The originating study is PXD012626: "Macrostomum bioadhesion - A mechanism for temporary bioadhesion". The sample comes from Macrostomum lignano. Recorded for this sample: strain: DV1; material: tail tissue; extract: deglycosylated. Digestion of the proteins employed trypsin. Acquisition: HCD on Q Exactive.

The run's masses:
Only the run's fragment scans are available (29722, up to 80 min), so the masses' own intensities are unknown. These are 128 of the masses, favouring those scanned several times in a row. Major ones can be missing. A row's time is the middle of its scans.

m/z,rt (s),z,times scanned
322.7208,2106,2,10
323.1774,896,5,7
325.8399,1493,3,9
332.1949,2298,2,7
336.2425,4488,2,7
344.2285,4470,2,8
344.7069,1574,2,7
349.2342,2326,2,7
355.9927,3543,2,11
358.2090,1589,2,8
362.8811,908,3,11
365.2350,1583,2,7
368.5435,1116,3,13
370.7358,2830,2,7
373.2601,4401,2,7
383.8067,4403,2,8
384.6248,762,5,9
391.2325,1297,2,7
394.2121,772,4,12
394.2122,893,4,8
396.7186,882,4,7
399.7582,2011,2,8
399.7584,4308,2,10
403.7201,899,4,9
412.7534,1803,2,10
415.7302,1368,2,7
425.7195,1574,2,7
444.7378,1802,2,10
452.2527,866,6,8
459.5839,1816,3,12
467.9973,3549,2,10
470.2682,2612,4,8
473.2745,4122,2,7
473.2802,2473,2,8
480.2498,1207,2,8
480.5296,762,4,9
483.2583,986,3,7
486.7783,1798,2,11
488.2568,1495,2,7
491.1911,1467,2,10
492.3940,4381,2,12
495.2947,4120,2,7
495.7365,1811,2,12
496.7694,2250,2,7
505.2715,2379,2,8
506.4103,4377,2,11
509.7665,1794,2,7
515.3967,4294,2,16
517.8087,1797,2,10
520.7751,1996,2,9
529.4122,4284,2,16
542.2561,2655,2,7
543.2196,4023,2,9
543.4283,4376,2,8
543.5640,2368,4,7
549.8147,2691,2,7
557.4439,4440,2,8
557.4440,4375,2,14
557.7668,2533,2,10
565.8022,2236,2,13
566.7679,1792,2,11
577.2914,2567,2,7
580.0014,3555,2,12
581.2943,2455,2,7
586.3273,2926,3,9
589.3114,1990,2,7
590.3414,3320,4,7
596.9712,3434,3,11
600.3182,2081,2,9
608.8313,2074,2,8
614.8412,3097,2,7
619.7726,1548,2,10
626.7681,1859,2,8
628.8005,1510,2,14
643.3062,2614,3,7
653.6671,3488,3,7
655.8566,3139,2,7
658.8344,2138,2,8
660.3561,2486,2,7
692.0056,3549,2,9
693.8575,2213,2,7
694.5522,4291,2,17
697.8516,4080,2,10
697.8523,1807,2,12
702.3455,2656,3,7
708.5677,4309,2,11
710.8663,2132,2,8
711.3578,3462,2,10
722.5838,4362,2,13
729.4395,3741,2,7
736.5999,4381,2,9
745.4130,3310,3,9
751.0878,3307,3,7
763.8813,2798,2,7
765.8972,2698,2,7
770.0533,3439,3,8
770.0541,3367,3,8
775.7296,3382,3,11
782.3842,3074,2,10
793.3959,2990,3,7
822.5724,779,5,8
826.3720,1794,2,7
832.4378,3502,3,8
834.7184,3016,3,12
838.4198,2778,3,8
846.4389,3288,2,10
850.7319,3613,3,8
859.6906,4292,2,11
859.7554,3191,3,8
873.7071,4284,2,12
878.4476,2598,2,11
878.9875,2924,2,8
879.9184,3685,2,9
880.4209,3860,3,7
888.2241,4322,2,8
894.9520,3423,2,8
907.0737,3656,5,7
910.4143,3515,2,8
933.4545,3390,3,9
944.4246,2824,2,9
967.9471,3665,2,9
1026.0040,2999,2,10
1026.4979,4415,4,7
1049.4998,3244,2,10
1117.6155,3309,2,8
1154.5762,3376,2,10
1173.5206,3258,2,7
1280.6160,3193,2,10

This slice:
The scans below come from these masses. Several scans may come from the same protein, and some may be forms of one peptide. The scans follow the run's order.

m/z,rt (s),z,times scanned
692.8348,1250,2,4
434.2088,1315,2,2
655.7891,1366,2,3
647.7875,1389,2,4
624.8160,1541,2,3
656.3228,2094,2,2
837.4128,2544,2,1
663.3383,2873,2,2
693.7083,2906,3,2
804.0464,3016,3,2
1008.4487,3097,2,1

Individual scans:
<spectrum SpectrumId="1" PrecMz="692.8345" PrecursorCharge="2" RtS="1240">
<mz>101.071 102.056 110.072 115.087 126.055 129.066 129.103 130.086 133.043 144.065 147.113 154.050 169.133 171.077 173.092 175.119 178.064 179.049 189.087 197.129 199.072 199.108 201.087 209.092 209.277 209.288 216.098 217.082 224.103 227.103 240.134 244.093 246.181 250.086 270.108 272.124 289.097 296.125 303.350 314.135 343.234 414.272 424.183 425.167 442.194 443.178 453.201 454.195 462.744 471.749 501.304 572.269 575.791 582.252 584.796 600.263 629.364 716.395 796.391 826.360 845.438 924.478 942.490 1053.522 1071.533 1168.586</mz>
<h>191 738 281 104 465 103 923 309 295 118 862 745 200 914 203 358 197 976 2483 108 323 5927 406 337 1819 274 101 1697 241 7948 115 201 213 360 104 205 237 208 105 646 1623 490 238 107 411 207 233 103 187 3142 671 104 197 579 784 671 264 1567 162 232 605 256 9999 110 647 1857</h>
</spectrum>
Annotated peaks: 942.490 is y(9), 227.103 is int(EP), 199.108 is int(EP-CO), 471.749 is y(9)^2, 189.087 is a(2), 1168.586 is y(11), 217.082 is b(2), 343.234 is y(3), 716.395 is y(7), 129.103 is y(1)-H2O, 147.113 is y(1), 584.796 is y(11)^2, 102.056 is immonium E, 600.263 is int(PESQSA), 501.304 is y(5), 1071.533 is y(10), 314.135 is b(3), 845.438 is y(8), 414.272 is y(4), 442.194 is int(PESQ), 209.092 is int(EP-H2O), 199.072 is b(2)-H2O, 130.086 is y(1)-NH3, 629.364 is y(6), 924.478 is y(9)-H2O, 453.201 is int(EPEP), 246.181 is y(2), 296.125 is b(3)-H2O, 443.178 is b(4), 169.133 is int(PV-CO), 575.791 is y(11)-H2O^2, 101.071 is immonium Q, 462.744 is y(9)-H2O^2, 1053.522 is y(10)-H2O, 197.129 is int(PV), 425.167 is b(4)-H2O, 216.098 is int(SQ)
Interpretation: SEPEPESQSAPVK
How sure: 99%
From: Uncharacterized protein (BOX15_Mlig005470g1, A0A267GML3)

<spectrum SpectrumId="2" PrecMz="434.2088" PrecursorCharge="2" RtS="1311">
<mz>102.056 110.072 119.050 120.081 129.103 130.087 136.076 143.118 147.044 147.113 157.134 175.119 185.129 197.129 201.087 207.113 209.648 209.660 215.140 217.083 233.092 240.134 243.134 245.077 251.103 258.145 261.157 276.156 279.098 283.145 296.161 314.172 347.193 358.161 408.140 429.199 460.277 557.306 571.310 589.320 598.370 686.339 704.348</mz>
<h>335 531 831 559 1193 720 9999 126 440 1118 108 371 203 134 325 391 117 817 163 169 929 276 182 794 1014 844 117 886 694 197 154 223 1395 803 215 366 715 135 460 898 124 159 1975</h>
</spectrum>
Annotated peaks: 136.076 is immonium Y, 704.348 is y(6), 347.193 is y(3), 129.103 is y(1)-H2O, 147.113 is y(1), 251.103 is a(2), 589.320 is y(5), 276.156 is y(2), 258.145 is y(2)-H2O, 358.161 is int(DEL), 245.077 is int(DE), 130.087 is y(1)-NH3, 460.277 is y(4), 279.098 is b(2), 571.310 is y(5)-H2O, 429.199 is int(DELA), 102.056 is immonium E, 201.087 is int(AE), 314.172 is int(ELA), 408.140 is b(3), 185.129 is int(LA), 243.134 is int(EL), 217.083 is int(DE-CO), 215.140 is int(EL-CO), 686.339 is y(6)-H2O, 296.161 is int(ELA-H2O), 157.134 is int(LA-CO)
Interpretation: YDELAEK
How sure: 99%
From: Uncharacterized protein (BOX15_Mlig005470g1, A0A267GML3)

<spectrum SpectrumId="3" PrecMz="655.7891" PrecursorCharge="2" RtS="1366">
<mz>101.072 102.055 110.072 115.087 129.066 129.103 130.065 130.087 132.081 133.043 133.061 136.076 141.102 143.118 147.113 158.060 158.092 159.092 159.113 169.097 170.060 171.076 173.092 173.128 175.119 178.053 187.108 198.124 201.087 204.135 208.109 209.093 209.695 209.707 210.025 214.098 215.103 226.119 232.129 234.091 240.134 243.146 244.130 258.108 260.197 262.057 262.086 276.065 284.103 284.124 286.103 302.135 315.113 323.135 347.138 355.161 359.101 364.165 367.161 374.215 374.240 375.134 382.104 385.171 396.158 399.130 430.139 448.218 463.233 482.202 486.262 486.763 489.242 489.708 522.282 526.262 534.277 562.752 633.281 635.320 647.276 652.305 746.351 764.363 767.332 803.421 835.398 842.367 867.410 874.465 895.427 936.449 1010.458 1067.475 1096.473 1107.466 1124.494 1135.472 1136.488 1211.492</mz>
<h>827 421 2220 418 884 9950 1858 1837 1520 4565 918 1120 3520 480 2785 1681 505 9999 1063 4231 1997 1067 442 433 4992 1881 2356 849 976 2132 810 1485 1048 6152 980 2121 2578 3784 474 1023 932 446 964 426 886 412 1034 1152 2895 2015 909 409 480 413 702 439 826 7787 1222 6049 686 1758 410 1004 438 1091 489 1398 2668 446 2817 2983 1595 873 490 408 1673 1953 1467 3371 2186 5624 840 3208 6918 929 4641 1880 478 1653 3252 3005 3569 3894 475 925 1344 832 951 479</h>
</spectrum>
Annotated peaks: 129.103 is y(1)-H2O, 364.165 is y(3), 835.398 is y(8), 133.043 is immonium C(cam), 635.320 is y(6), 764.363 is y(7), 936.449 is y(9), 147.113 is y(1), 463.233 is y(4), 215.103 is b(2), 187.108 is a(2), 647.276 is parent-NH3^2, 204.135 is y(2), 284.124 is int(TAE-H2O), 130.087 is y(1)-NH3, 375.134 is b(3), 534.277 is y(5), 746.351 is y(7)-H2O, 347.138 is a(3), 1211.492 is y(11), 1096.473 is y(10), 102.055 is immonium E, 302.135 is int(TAE)
Interpretation: VDC[Carbamidomethyl]TAETAVC[Carbamidomethyl]GK
How sure: 99%
From: Uncharacterized protein (BOX15_Mlig005470g1, A0A267GML3)

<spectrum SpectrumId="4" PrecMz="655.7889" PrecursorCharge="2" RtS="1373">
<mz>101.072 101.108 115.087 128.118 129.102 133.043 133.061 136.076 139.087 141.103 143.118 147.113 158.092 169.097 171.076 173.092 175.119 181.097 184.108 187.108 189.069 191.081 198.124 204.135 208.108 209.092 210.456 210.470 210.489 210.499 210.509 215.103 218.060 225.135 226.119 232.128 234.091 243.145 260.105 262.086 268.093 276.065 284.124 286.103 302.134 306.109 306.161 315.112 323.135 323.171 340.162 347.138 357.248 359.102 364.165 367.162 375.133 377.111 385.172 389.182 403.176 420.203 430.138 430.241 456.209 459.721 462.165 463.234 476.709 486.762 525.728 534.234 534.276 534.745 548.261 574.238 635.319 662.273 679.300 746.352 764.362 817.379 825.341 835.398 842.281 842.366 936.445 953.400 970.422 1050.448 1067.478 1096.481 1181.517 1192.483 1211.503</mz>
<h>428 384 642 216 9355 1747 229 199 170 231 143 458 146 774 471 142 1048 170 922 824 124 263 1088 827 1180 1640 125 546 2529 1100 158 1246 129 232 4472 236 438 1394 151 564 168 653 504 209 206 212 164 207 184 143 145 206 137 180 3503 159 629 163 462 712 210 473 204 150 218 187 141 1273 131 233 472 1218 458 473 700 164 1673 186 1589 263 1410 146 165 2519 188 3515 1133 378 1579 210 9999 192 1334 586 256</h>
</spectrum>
The same precursor as scan 3 and at about the same time. The peaks in common include scan 3's y(4), y(5), y(6), y(7), y(8), y(9), y(10) and y(11).
Annotated peaks: 129.102 is y(1)-H2O, 364.165 is y(3), 835.398 is y(8), 133.043 is immonium C(cam), 635.319 is y(6), 764.362 is y(7), 463.234 is y(4), 215.103 is b(2), 936.445 is y(9), 204.135 is y(2), 187.108 is a(2), 375.133 is b(3), 284.124 is int(TAE-H2O), 147.113 is y(1), 534.276 is y(5), 101.108 is immonium K, 746.352 is y(7)-H2O, 1211.503 is y(11), 347.138 is a(3), 302.134 is int(TAE), 1096.481 is y(10), 459.721 is y(9)-H2O^2, 359.102 is int(DC[Carbamidomethyl]T-H2O), 377.111 is int(DC[Carbamidomethyl]T), 462.165 is int(C[Carbamidomethyl]TAE)
Interpretation: VDC[Carbamidomethyl]TAETAVC[Carbamidomethyl]GK
How sure: 99%
From: Uncharacterized protein (BOX15_Mlig005470g1, A0A267GML3)

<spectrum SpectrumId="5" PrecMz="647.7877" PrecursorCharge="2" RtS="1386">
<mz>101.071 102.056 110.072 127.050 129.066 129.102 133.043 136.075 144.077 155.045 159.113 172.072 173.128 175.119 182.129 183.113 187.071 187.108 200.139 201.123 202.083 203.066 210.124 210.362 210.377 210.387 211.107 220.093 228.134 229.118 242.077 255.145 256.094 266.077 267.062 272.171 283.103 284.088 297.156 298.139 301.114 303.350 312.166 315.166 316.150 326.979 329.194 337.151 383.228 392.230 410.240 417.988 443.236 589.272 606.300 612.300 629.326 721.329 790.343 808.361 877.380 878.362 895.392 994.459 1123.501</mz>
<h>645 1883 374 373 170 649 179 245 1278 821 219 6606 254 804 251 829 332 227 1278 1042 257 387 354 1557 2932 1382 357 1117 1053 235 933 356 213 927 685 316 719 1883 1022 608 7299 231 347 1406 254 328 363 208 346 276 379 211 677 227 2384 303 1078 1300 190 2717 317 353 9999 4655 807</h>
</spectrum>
Annotated peaks: 895.392 is y(8), 301.114 is b(3), 172.072 is b(2), 994.459 is y(9), 808.361 is y(7), 606.300 is y(5), 102.056 is immonium E, 284.088 is b(3)-NH3, 721.329 is y(6), 144.077 is a(2), 201.123 is int(EV-CO), 155.045 is b(2)-NH3, 1123.501 is y(10), 175.119 is y(1), 283.103 is b(3)-H2O, 443.236 is y(4), 298.139 is int(EVS-H2O), 203.066 is int(SD), 329.194 is y(3), 211.107 is int(EV-H2O), 255.145 is y(2)-NH3, 878.362 is y(8)-NH3, 312.166 is y(3)-NH3, 187.071 is int(GE), 877.380 is y(8)-H2O, 272.171 is y(2), 316.150 is int(EVS), 136.075 is immonium Y, 229.118 is int(EV), 187.108 is int(VS), 589.272 is y(5)-NH3, 159.113 is int(VS-CO), 790.343 is y(7)-H2O
Interpretation: NGEVSSDYNGPR
How sure: 99%
From: Uncharacterized protein (BOX15_Mlig005470g1, A0A267GML3)

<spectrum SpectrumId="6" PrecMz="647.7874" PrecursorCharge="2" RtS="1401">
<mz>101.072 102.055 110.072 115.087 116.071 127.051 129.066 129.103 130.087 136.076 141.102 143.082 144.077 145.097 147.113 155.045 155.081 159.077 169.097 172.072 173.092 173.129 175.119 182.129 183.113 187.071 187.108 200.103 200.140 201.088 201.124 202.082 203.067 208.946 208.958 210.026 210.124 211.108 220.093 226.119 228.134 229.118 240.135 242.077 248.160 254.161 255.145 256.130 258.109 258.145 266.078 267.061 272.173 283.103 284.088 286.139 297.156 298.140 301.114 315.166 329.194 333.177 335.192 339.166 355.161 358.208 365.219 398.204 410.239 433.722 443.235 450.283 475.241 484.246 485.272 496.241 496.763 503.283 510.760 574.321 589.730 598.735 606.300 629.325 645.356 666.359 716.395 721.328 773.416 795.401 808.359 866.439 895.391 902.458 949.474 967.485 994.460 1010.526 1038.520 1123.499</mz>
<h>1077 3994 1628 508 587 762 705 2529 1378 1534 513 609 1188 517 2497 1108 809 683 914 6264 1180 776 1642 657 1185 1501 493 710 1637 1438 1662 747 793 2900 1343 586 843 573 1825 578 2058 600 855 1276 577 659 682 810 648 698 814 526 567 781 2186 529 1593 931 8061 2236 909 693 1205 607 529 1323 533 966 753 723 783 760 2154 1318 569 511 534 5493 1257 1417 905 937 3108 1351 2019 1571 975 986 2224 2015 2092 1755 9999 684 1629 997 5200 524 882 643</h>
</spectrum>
Same precursor as scan 5 and at about the same time. Shared peaks include that scan's y(3), y(4), y(5), y(6), y(7), y(8), y(9) and y(10).
Annotated peaks: 895.391 is y(8), 301.114 is b(3), 172.072 is b(2), 994.460 is y(9), 102.055 is immonium E, 606.300 is y(5), 284.088 is b(3)-NH3, 808.359 is y(7), 175.119 is y(1), 136.076 is immonium Y, 144.077 is a(2), 155.045 is b(2)-NH3, 721.328 is y(6), 329.194 is y(3), 443.235 is y(4), 283.103 is b(3)-H2O, 255.145 is y(2)-NH3, 254.161 is y(2)-H2O, 1123.499 is y(10), 272.173 is y(2), 286.139 is int(GEV)
Interpretation: NGEVSSDYNGPR
How sure: 99%
From: Uncharacterized protein (BOX15_Mlig005470g1, A0A267GML3)

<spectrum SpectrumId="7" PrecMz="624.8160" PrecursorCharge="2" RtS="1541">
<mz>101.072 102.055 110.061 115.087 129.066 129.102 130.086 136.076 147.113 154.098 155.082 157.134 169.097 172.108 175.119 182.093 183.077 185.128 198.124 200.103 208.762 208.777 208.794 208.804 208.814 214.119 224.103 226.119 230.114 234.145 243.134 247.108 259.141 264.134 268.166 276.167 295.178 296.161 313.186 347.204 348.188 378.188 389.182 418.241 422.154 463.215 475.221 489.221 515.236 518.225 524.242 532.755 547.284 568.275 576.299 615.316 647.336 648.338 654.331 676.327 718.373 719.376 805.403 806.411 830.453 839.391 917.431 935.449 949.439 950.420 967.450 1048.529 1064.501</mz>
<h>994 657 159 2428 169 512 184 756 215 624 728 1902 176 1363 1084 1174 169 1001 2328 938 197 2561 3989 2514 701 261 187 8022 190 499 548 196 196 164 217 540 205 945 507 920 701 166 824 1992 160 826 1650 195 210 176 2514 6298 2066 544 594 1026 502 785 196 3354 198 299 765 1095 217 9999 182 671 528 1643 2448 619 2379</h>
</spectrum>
Annotated peaks: 839.391 is y(7), 226.119 is int(PQ), 532.755 is y(9)^2, 676.327 is y(6), 524.242 is y(9)-NH3^2, 967.450 is y(8), 1064.501 is y(9), 198.124 is int(PQ-CO), 547.284 is y(5), 418.241 is y(4), 157.134 is a(2), 475.221 is y(8)-H2O^2, 950.420 is y(8)-NH3, 175.119 is y(1), 185.128 is b(2), 101.072 is immonium Q, 347.204 is y(3), 389.182 is int(PQY), 136.076 is immonium Y, 102.055 is immonium E, 568.275 is y(10)^2, 276.167 is y(2), 949.439 is y(8)-H2O, 259.141 is y(2)-NH3, 169.097 is int(AP), 518.225 is int(PQYE), 422.154 is int(YEE)
Interpretation: LAPQYEEAATR
How sure: 99%
From: Uncharacterized protein (BOX15_Mlig005470g1, A0A267GML3)

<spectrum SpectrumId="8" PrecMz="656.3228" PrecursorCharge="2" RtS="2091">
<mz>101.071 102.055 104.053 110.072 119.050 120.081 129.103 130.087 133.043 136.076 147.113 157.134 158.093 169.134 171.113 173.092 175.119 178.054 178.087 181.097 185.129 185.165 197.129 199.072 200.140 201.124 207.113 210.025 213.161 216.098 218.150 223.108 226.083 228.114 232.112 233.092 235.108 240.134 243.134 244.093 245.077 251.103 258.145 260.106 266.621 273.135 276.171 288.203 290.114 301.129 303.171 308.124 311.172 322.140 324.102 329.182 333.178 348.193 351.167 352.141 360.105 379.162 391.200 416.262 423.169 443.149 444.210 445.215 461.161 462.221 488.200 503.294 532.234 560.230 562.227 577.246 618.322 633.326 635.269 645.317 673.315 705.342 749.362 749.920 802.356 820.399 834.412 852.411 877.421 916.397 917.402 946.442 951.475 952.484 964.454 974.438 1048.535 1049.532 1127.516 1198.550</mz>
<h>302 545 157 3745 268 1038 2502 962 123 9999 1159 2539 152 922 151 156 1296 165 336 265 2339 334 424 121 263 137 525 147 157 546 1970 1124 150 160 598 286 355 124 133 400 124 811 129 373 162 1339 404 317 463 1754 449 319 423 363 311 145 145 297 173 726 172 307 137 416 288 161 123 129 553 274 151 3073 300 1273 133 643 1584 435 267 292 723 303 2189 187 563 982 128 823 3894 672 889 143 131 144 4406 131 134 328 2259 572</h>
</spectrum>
Annotated peaks: 136.076 is immonium Y, 964.454 is y(10), 877.421 is y(9), 503.294 is y(5), 157.134 is a(2), 185.129 is b(2), 1127.516 is y(11), 749.362 is y(7), 618.322 is y(6), 175.119 is y(1), 223.108 is int(YS-CO), 820.399 is y(8), 251.103 is int(YS), 1198.550 is y(12), 216.098 is int(SGA), 207.113 is int(AY-CO), 290.114 is int(YSG-H2O), 416.262 is y(4), 260.106 is int(GAM), 322.140 is int(AYS), 235.108 is int(AY), 308.124 is int(YSG), 288.203 is y(2), 379.162 is int(AYSG), 348.193 is b(3), 233.092 is int(YS-H2O), 104.053 is immonium M, 158.093 is y(1)-NH3, 329.182 is int(SGAL), 946.442 is y(10)-H2O
Interpretation: LAYSGAMDSGALR
How sure: 99%
From: Uncharacterized protein (BOX15_Mlig005470g1, A0A267GML3)

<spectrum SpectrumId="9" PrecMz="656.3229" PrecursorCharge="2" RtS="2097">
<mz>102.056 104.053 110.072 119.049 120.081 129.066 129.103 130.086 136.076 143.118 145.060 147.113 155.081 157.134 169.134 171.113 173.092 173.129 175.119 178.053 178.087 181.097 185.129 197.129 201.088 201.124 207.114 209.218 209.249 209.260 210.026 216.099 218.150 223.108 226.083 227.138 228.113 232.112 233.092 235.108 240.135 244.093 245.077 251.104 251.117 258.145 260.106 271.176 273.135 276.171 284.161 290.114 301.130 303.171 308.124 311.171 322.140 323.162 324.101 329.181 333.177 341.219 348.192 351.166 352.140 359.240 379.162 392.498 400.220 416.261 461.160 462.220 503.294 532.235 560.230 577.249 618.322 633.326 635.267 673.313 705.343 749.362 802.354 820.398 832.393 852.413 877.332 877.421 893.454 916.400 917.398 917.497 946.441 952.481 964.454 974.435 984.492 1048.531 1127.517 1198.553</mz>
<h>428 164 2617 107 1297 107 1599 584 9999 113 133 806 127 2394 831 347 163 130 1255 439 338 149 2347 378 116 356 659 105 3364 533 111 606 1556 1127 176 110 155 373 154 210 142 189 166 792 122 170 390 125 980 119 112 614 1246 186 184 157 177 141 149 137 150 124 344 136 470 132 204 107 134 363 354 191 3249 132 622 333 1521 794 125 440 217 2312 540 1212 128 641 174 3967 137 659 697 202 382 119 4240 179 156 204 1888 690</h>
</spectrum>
Same precursor as scan 8 and at about the same time. Shared peaks include scan 8's y(5), y(6), y(7), y(8), y(9), y(10), y(11) and y(12).
Annotated peaks: 136.076 is immonium Y, 964.454 is y(10), 877.421 is y(9), 503.294 is y(5), 157.134 is a(2), 185.129 is b(2), 749.362 is y(7), 1127.517 is y(11), 618.322 is y(6), 175.119 is y(1), 820.398 is y(8), 223.108 is int(YS-CO), 251.104 is int(YS), 1198.553 is y(12), 207.114 is int(AY-CO), 290.114 is int(YSG-H2O), 216.099 is int(SGA), 260.106 is int(GAM), 946.441 is y(10)-H2O, 416.261 is y(4), 348.192 is b(3), 235.108 is int(AY), 379.162 is int(AYSG), 308.124 is int(YSG), 322.140 is int(AYS), 104.053 is immonium M, 233.092 is int(YS-H2O), 329.181 is int(SGAL), 145.060 is int(SG), 359.240 is y(3), 271.176 is y(2)-NH3, 129.066 is int(GA)
Interpretation: LAYSGAMDSGALR
How sure: 99%
From: Uncharacterized protein (BOX15_Mlig005470g1, A0A267GML3)

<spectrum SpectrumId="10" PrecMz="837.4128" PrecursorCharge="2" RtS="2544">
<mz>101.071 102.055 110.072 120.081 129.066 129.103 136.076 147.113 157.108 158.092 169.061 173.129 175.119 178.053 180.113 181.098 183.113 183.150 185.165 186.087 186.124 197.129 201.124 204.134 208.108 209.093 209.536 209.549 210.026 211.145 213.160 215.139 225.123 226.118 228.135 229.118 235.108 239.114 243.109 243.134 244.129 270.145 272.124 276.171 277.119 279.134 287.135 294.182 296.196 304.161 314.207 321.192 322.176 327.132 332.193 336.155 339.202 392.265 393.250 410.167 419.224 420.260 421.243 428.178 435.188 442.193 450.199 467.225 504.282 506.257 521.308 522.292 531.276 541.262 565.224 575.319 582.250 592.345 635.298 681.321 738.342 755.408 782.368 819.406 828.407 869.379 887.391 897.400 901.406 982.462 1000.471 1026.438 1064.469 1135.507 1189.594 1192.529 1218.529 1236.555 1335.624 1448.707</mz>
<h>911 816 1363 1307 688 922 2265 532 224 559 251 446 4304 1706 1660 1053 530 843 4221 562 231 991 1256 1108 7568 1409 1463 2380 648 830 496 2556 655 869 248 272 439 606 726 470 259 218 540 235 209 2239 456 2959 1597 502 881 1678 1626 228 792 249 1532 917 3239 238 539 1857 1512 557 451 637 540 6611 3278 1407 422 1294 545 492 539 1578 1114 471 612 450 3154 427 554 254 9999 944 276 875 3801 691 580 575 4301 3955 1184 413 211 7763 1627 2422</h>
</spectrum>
Annotated peaks: 828.407 is parent-H2O^2, 1236.555 is y(10), 208.108 is b(2)-H2O, 467.225 is y(3), 175.119 is y(1), 1064.469 is y(8), 185.165 is int(LV-CO), 1135.507 is y(9), 901.406 is y(7), 738.342 is y(6), 1448.707 is y(12), 136.076 is immonium Y, 420.260 is b(4)-H2O, 321.192 is b(3)-H2O, 1335.624 is y(11), 322.176 is b(3)-NH3, 296.196 is int(LVT-H2O), 339.202 is b(3), 421.243 is b(4)-NH3, 209.093 is b(2)-NH3, 522.292 is b(5)-NH3, 201.124 is int(VT), 1189.594 is b(11)-H2O, 582.250 is y(4), 101.071 is a(1), 314.207 is int(LVT), 226.118 is b(2), 183.150 is int(PL-CO), 211.145 is int(PL), 102.055 is immonium E, 158.092 is y(1)-NH3, 450.199 is y(3)-NH3, 272.124 is int(GVD), 565.224 is y(4)-NH3, 183.113 is int(VT-H2O), 304.161 is y(2), 213.160 is int(LV), 592.345 is b(6)-H2O, 287.135 is y(2)-NH3, 435.188 is int(YGVD), 681.321 is y(5), 173.129 is int(VT-CO), 235.108 is int(AY), 755.408 is b(7)-H2O, 521.308 is b(5)-H2O, 336.155 is int(TAY), 327.132 is int(YY), 157.108 is y(1)-H2O
Interpretation: QPLVTAYYGVDYER
How sure: 99%
From: Uncharacterized protein (BOX15_Mlig005470g1, A0A267GML3)

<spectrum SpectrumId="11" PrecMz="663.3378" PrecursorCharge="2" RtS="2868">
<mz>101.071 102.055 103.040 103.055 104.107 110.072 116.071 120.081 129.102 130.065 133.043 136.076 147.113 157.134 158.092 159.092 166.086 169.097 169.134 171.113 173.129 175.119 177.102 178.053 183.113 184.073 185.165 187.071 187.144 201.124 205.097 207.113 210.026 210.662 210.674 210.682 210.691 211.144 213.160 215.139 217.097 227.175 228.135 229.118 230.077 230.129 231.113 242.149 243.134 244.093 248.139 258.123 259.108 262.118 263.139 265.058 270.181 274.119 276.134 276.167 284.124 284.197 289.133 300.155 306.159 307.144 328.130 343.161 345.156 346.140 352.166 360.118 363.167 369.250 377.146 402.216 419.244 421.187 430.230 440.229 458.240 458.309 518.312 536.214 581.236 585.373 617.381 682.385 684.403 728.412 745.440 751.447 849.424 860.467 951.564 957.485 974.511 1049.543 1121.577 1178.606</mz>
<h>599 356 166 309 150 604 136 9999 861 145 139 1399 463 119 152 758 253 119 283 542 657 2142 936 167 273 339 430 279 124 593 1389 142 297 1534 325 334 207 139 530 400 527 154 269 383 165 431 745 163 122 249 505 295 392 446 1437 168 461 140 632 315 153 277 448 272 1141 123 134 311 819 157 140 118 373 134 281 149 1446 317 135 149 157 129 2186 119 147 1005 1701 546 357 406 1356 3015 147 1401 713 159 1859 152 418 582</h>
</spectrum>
Annotated peaks: 120.081 is immonium F, 518.312 is y(4), 175.119 is y(1), 974.511 is y(8), 617.381 is y(5), 419.244 is y(3), 860.467 is y(7), 205.097 is b(2), 745.440 is y(6), 306.159 is y(2), 177.102 is a(2), 101.071 is immonium Q, 1178.606 is y(10), 213.160 is int(VI), 289.133 is y(2)-NH3, 262.118 is int(FN), 185.165 is int(VI-CO), 1121.577 is y(9), 728.412 is y(6)-NH3, 343.161 is int(DQV), 377.146 is int(FND), 228.135 is int(QV), 244.093 is int(DQ), 230.077 is int(ND), 957.485 is y(8)-NH3, 158.092 is y(1)-NH3, 402.216 is y(3)-NH3, 581.236 is b(5), 352.166 is b(3)
Interpretation: FGFNDQVVIMR
How sure: 99%
From: Uncharacterized protein (BOX15_Mlig005470g1, A0A267GML3)

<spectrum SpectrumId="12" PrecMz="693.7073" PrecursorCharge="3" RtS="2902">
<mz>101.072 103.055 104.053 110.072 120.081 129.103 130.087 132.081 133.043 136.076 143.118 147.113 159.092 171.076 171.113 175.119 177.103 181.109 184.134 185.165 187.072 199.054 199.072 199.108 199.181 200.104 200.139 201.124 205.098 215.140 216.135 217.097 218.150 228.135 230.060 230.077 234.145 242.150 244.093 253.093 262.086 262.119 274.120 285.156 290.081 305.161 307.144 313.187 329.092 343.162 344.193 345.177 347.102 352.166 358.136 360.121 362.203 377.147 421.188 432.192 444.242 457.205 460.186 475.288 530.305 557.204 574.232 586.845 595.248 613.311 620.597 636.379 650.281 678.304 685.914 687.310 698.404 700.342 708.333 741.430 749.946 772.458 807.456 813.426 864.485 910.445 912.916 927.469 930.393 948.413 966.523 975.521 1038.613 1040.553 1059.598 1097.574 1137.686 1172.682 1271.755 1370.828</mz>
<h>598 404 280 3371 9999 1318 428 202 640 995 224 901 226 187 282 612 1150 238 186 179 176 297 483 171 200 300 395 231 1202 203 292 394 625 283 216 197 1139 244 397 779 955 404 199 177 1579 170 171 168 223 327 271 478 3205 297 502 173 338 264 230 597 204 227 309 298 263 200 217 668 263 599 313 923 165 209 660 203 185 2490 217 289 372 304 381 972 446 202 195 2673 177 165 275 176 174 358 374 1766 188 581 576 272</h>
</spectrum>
Compared with scan 11, this peptide measures about 753.44 Da heavier. Recurring here: that scan's b(2) and b(3). Shifted by that mass: that scan's y(2) to 1059.598 (y(9) here), y(3) to 1172.682 (y(10) here), y(4) to 1271.755 (y(11) here), y(5) to 1370.828 (y(12) here).
Annotated peaks: 120.081 is immonium F, 129.103 is y(1)-H2O, 205.098 is b(2), 177.103 is a(2), 234.145 is y(2), 636.379 is y(11)^2, 147.113 is y(1), 586.845 is y(10)^2, 685.914 is y(12)^2, 101.072 is immonium Q, 1172.682 is y(10), 1271.755 is y(11), 358.136 is int(NDQ), 345.177 is y(3)-NH3, 864.485 is y(15)^2, 130.087 is y(1)-NH3, 807.456 is y(14)^2, 1059.598 is y(9), 749.946 is y(13)^2, 362.203 is y(3), 343.162 is int(DQV), 772.458 is y(7), 475.288 is y(4), 352.166 is b(3), 216.135 is y(2)-H2O, 741.430 is y(13)-NH3^2, 104.053 is immonium M, 966.523 is y(17)^2, 1370.828 is y(12), 344.193 is y(3)-H2O, 377.147 is int(FND), 530.305 is y(9)^2, 457.205 is int(NDQV)
Interpretation: FGFNDQVVIMRPTVLQSK
How sure: 99%
From: Uncharacterized protein (BOX15_Mlig005470g1, A0A267GML3)

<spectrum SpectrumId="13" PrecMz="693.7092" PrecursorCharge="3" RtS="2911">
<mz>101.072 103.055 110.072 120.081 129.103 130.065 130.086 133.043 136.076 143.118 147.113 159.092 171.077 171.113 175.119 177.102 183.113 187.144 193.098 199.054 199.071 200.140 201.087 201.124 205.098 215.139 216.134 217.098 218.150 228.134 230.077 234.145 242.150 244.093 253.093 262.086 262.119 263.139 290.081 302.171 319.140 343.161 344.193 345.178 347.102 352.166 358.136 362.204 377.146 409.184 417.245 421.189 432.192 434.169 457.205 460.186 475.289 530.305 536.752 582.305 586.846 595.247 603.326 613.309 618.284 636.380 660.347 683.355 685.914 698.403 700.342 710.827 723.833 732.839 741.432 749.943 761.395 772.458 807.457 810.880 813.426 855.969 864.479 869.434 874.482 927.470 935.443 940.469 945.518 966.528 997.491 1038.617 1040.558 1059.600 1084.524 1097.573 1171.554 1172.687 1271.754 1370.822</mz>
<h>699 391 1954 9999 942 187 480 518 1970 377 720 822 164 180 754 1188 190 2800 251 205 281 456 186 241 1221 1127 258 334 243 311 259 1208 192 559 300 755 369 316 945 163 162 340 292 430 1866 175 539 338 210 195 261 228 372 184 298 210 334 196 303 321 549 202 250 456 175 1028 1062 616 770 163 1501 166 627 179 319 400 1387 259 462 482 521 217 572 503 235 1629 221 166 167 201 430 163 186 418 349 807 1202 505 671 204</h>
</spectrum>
Same precursor as scan 12 and at about the same time. Shared peaks include scan 12's y(11), y(11)^2, y(12), y(12)^2, y(13)^2, y(14)^2, y(15)^2 and y(17)^2.
Annotated peaks: 120.081 is immonium F, 205.098 is b(2), 234.145 is y(2), 177.102 is a(2), 636.380 is y(11)^2, 129.103 is y(1)-H2O, 685.914 is y(12)^2, 147.113 is y(1), 101.072 is immonium Q, 1271.754 is y(11), 864.479 is y(15)^2, 586.846 is y(10)^2, 358.136 is int(NDQ), 1172.687 is y(10), 130.086 is y(1)-NH3, 807.457 is y(14)^2, 345.178 is y(3)-NH3, 1059.600 is y(9), 749.943 is y(13)^2, 343.161 is int(DQV), 362.204 is y(3), 475.289 is y(4), 741.432 is y(13)-NH3^2, 457.205 is int(NDQV), 344.193 is y(3)-H2O, 772.458 is y(7), 216.134 is y(2)-H2O, 855.969 is y(15)-NH3^2, 377.146 is int(FND), 1370.822 is y(12), 966.528 is y(17)^2, 530.305 is y(9)^2, 434.169 is int(GFND), 352.166 is b(3), 319.140 is int(GFN)
Interpretation: FGFNDQVVIMRPTVLQSK
How sure: 99%
From: Uncharacterized protein (BOX15_Mlig005470g1, A0A267GML3)

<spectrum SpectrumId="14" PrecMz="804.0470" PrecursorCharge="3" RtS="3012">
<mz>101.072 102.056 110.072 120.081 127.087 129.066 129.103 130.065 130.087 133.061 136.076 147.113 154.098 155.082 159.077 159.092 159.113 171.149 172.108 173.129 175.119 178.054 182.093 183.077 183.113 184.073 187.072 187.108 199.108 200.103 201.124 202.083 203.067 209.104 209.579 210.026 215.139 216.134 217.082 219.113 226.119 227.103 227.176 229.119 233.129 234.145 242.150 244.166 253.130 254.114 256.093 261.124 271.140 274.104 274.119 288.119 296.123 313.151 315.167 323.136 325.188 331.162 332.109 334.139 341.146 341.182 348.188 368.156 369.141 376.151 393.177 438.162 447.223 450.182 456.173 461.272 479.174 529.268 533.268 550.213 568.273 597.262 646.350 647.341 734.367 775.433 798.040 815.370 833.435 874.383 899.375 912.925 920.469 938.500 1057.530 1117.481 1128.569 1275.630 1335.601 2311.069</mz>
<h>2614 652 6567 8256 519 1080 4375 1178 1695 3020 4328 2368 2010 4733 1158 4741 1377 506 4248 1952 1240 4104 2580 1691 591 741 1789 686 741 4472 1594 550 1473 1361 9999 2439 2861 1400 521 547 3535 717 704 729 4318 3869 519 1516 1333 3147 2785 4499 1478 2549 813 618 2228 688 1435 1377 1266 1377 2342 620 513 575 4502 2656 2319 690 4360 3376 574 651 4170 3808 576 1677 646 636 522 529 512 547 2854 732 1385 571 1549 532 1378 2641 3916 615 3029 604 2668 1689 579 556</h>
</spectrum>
Annotated peaks: 120.081 is immonium F, 110.072 is immonium H, 348.188 is y(3), 200.103 is b(2), 129.103 is y(1)-H2O, 172.108 is a(2), 456.173 is b(5)-NH3, 920.469 is y(9), 234.145 is y(2), 461.272 is y(4), 254.114 is b(3)-NH3, 1057.530 is y(10), 734.367 is y(7), 256.093 is int(ADS-H2O), 1128.569 is y(11), 368.156 is b(4)-H2O, 912.925 is y(17)^2, 101.072 is a(1), 182.093 is b(2)-H2O, 274.104 is int(ADS), 147.113 is y(1), 332.109 is int(SED), 369.141 is b(4)-NH3, 173.129 is int(SL-CO), 187.072 is int(AD), 130.087 is y(1)-NH3, 183.077 is b(2)-NH3, 1275.630 is y(12), 529.268 is y(10)^2, 201.124 is int(SL), 833.435 is y(8), 271.140 is b(3), 203.067 is int(DS), 315.167 is y(6)-H2O^2, 216.134 is y(2)-H2O, 798.040 is parent-H2O^3, 899.375 is b(9)-H2O, 159.113 is int(SV-CO), 331.162 is y(3)-NH3, 209.104 is int(AH), 253.130 is b(3)-H2O, 159.077 is int(SA), 184.073 is int(NS-H2O), 229.119 is int(DI), 187.108 is int(SV), 102.056 is immonium E, 334.139 is int(DFA), 1117.481 is b(11)-H2O, 183.113 is int(SL-H2O), 479.174 is int(SEDF), 202.083 is int(NS), 647.341 is y(6), 219.113 is int(FA), 568.273 is b(6)-H2O, 217.082 is int(SE)
Interpretation: QAADSLSEDFAFAHSVSADINSK
How sure: 99%
From: Uncharacterized protein (BOX15_Mlig005470g1, A0A267GML3)

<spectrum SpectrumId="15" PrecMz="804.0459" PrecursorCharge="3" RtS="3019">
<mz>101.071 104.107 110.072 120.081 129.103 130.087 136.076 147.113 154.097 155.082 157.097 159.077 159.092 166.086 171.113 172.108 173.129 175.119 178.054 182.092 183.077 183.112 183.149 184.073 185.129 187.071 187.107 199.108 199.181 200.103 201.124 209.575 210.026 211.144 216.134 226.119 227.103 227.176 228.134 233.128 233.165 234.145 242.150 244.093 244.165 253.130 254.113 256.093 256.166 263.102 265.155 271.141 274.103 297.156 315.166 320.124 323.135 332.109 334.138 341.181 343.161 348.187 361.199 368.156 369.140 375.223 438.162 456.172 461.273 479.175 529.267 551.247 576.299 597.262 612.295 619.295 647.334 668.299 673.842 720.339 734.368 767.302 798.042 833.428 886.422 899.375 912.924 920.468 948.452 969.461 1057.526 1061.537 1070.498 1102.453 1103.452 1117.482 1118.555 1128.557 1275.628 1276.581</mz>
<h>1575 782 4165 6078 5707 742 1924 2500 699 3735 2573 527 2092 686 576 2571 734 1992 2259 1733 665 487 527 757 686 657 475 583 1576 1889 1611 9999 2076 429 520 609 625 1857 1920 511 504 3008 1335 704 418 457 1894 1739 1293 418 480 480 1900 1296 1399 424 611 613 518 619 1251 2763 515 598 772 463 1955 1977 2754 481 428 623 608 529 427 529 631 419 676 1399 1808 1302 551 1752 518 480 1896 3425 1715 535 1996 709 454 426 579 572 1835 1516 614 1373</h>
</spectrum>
The same precursor as scan 14 and at about the same time. Shared peaks include scan 14's y(7), y(8), y(9), y(10), y(10)^2, y(11), y(12) and y(17)^2.
Annotated peaks: 120.081 is immonium F, 129.103 is y(1)-H2O, 110.072 is immonium H, 920.468 is y(9), 234.145 is y(2), 348.187 is y(3), 461.273 is y(4), 172.108 is a(2), 147.113 is y(1), 1057.526 is y(10), 456.172 is b(5)-NH3, 228.134 is int(IN), 274.103 is int(ADS), 912.924 is y(17)^2, 254.113 is b(3)-NH3, 200.103 is b(2), 734.368 is y(7), 833.428 is y(8), 256.093 is int(ADS-H2O), 182.092 is b(2)-H2O, 201.124 is int(SL), 101.071 is a(1), 1128.557 is y(11), 315.166 is y(6)-H2O^2, 343.161 is int(DIN), 369.140 is b(4)-NH3, 130.087 is y(1)-NH3, 173.129 is int(SL-CO), 166.086 is y(3)-NH3^2, 673.842 is y(13)^2, 183.077 is b(2)-NH3, 187.071 is int(AD), 647.334 is y(6), 1275.628 is y(12), 332.109 is int(SED), 576.299 is y(5), 368.156 is b(4)-H2O, 1117.482 is b(11)-H2O, 798.042 is parent-H2O^3, 969.461 is y(18)^2, 159.077 is int(SA), 216.134 is y(2)-H2O, 334.138 is int(DFA), 183.112 is int(SL-H2O), 479.175 is int(SEDF), 899.375 is b(9)-H2O, 271.141 is b(3), 187.107 is int(SV), 253.130 is b(3)-H2O, 1070.498 is y(20)^2, 529.267 is y(10)^2, 263.102 is int(DF)
Interpretation: QAADSLSEDFAFAHSVSADINSK
How sure: 99%
From: Uncharacterized protein (BOX15_Mlig005470g1, A0A267GML3)

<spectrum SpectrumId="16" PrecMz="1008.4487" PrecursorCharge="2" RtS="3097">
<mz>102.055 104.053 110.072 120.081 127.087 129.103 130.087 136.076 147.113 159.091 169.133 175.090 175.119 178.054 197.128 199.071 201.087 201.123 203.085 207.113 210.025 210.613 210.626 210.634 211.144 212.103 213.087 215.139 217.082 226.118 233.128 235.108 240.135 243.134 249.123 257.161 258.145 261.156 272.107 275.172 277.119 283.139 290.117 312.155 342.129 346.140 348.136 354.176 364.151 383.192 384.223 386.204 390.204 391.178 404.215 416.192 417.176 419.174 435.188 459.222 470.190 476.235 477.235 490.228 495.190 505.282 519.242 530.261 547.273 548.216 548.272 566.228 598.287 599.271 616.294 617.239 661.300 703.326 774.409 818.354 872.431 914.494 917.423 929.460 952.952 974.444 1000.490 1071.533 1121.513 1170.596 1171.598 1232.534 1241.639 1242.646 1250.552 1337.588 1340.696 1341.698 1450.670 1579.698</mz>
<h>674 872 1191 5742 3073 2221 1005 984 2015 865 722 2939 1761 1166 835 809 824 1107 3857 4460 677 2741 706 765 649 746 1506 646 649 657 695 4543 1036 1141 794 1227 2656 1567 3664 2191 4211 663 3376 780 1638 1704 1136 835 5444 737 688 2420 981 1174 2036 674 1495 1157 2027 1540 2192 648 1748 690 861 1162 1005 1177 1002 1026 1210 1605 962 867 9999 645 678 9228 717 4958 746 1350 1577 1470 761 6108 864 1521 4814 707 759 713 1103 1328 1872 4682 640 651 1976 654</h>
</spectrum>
Annotated peaks: 616.294 is y(5), 703.326 is y(6), 974.444 is y(9), 120.081 is immonium F, 364.151 is int(SFE), 818.354 is y(7), 1121.513 is y(10), 1337.588 is y(12), 235.108 is int(SF), 207.113 is int(SF-CO), 277.119 is int(FE), 203.085 is b(2), 272.107 is b(3)-H2O, 290.117 is b(3), 175.090 is a(2), 258.145 is y(2)-NH3, 386.204 is y(3)-H2O, 129.103 is y(1)-H2O, 470.190 is int(PDEQ), 275.172 is y(2), 404.215 is y(3), 147.113 is y(1), 1450.670 is y(13), 1250.552 is y(11), 477.235 is int(SFEL), 346.140 is int(SFE-H2O), 342.129 is int(PDE), 566.228 is b(5), 917.423 is y(8), 213.087 is int(PD), 257.161 is y(2)-H2O, 419.174 is b(4)-H2O, 243.134 is int(EL), 201.123 is int(LS), 548.216 is b(5)-H2O, 130.087 is y(1)-NH3, 519.242 is y(4), 390.204 is int(FEL), 598.287 is y(5)-H2O, 104.053 is immonium M, 599.271 is y(5)-NH3, 495.190 is int(MSFE), 199.071 is int(SE-H2O), 249.123 is int(FE-CO), 1232.534 is y(11)-H2O, 661.300 is b(6)-H2O, 102.055 is immonium E, 217.082 is int(SE), 215.139 is int(EL-CO)
Interpretation: AMSFELSEFGVDSPDEQK
How sure: 99%
From: Uncharacterized protein (BOX15_Mlig005470g1, A0A267GML3)

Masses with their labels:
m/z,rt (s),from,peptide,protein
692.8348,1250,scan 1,SEPEPESQSAPVK,Uncharacterized protein (A0A267GML3)
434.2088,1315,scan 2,YDELAEK,Uncharacterized protein (A0A267GML3)
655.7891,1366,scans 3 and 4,VDC[Carbamidomethyl]TAETAVC[Carbamidomethyl]GK,Uncharacterized protein (A0A267GML3)
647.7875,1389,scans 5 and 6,NGEVSSDYNGPR,Uncharacterized protein (A0A267GML3)
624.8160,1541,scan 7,LAPQYEEAATR,Uncharacterized protein (A0A267GML3)
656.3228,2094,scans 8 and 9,LAYSGAMDSGALR,Uncharacterized protein (A0A267GML3)
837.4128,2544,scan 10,QPLVTAYYGVDYER,Uncharacterized protein (A0A267GML3)
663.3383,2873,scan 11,FGFNDQVVIMR,Uncharacterized protein (A0A267GML3)
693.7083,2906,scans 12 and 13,FGFNDQVVIMRPTVLQSK,Uncharacterized protein (A0A267GML3)
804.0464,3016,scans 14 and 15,QAADSLSEDFAFAHSVSADINSK,Uncharacterized protein (A0A267GML3)
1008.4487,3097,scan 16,AMSFELSEFGVDSPDEQK,Uncharacterized protein (A0A267GML3)

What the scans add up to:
- Scans 1, 2, 3, 4, 5, 6, 7, 8, 9, 10, 11, 12, 13, 14, 15 and 16: 11 peptides of Uncharacterized protein (BOX15_Mlig005470g1, A0A267GML3). These scans cover residues 55-65, 78-89, 103-114, 168-208, 214-226, 250-263, 296-313, 355-367 and 404-410 of its 490 residues.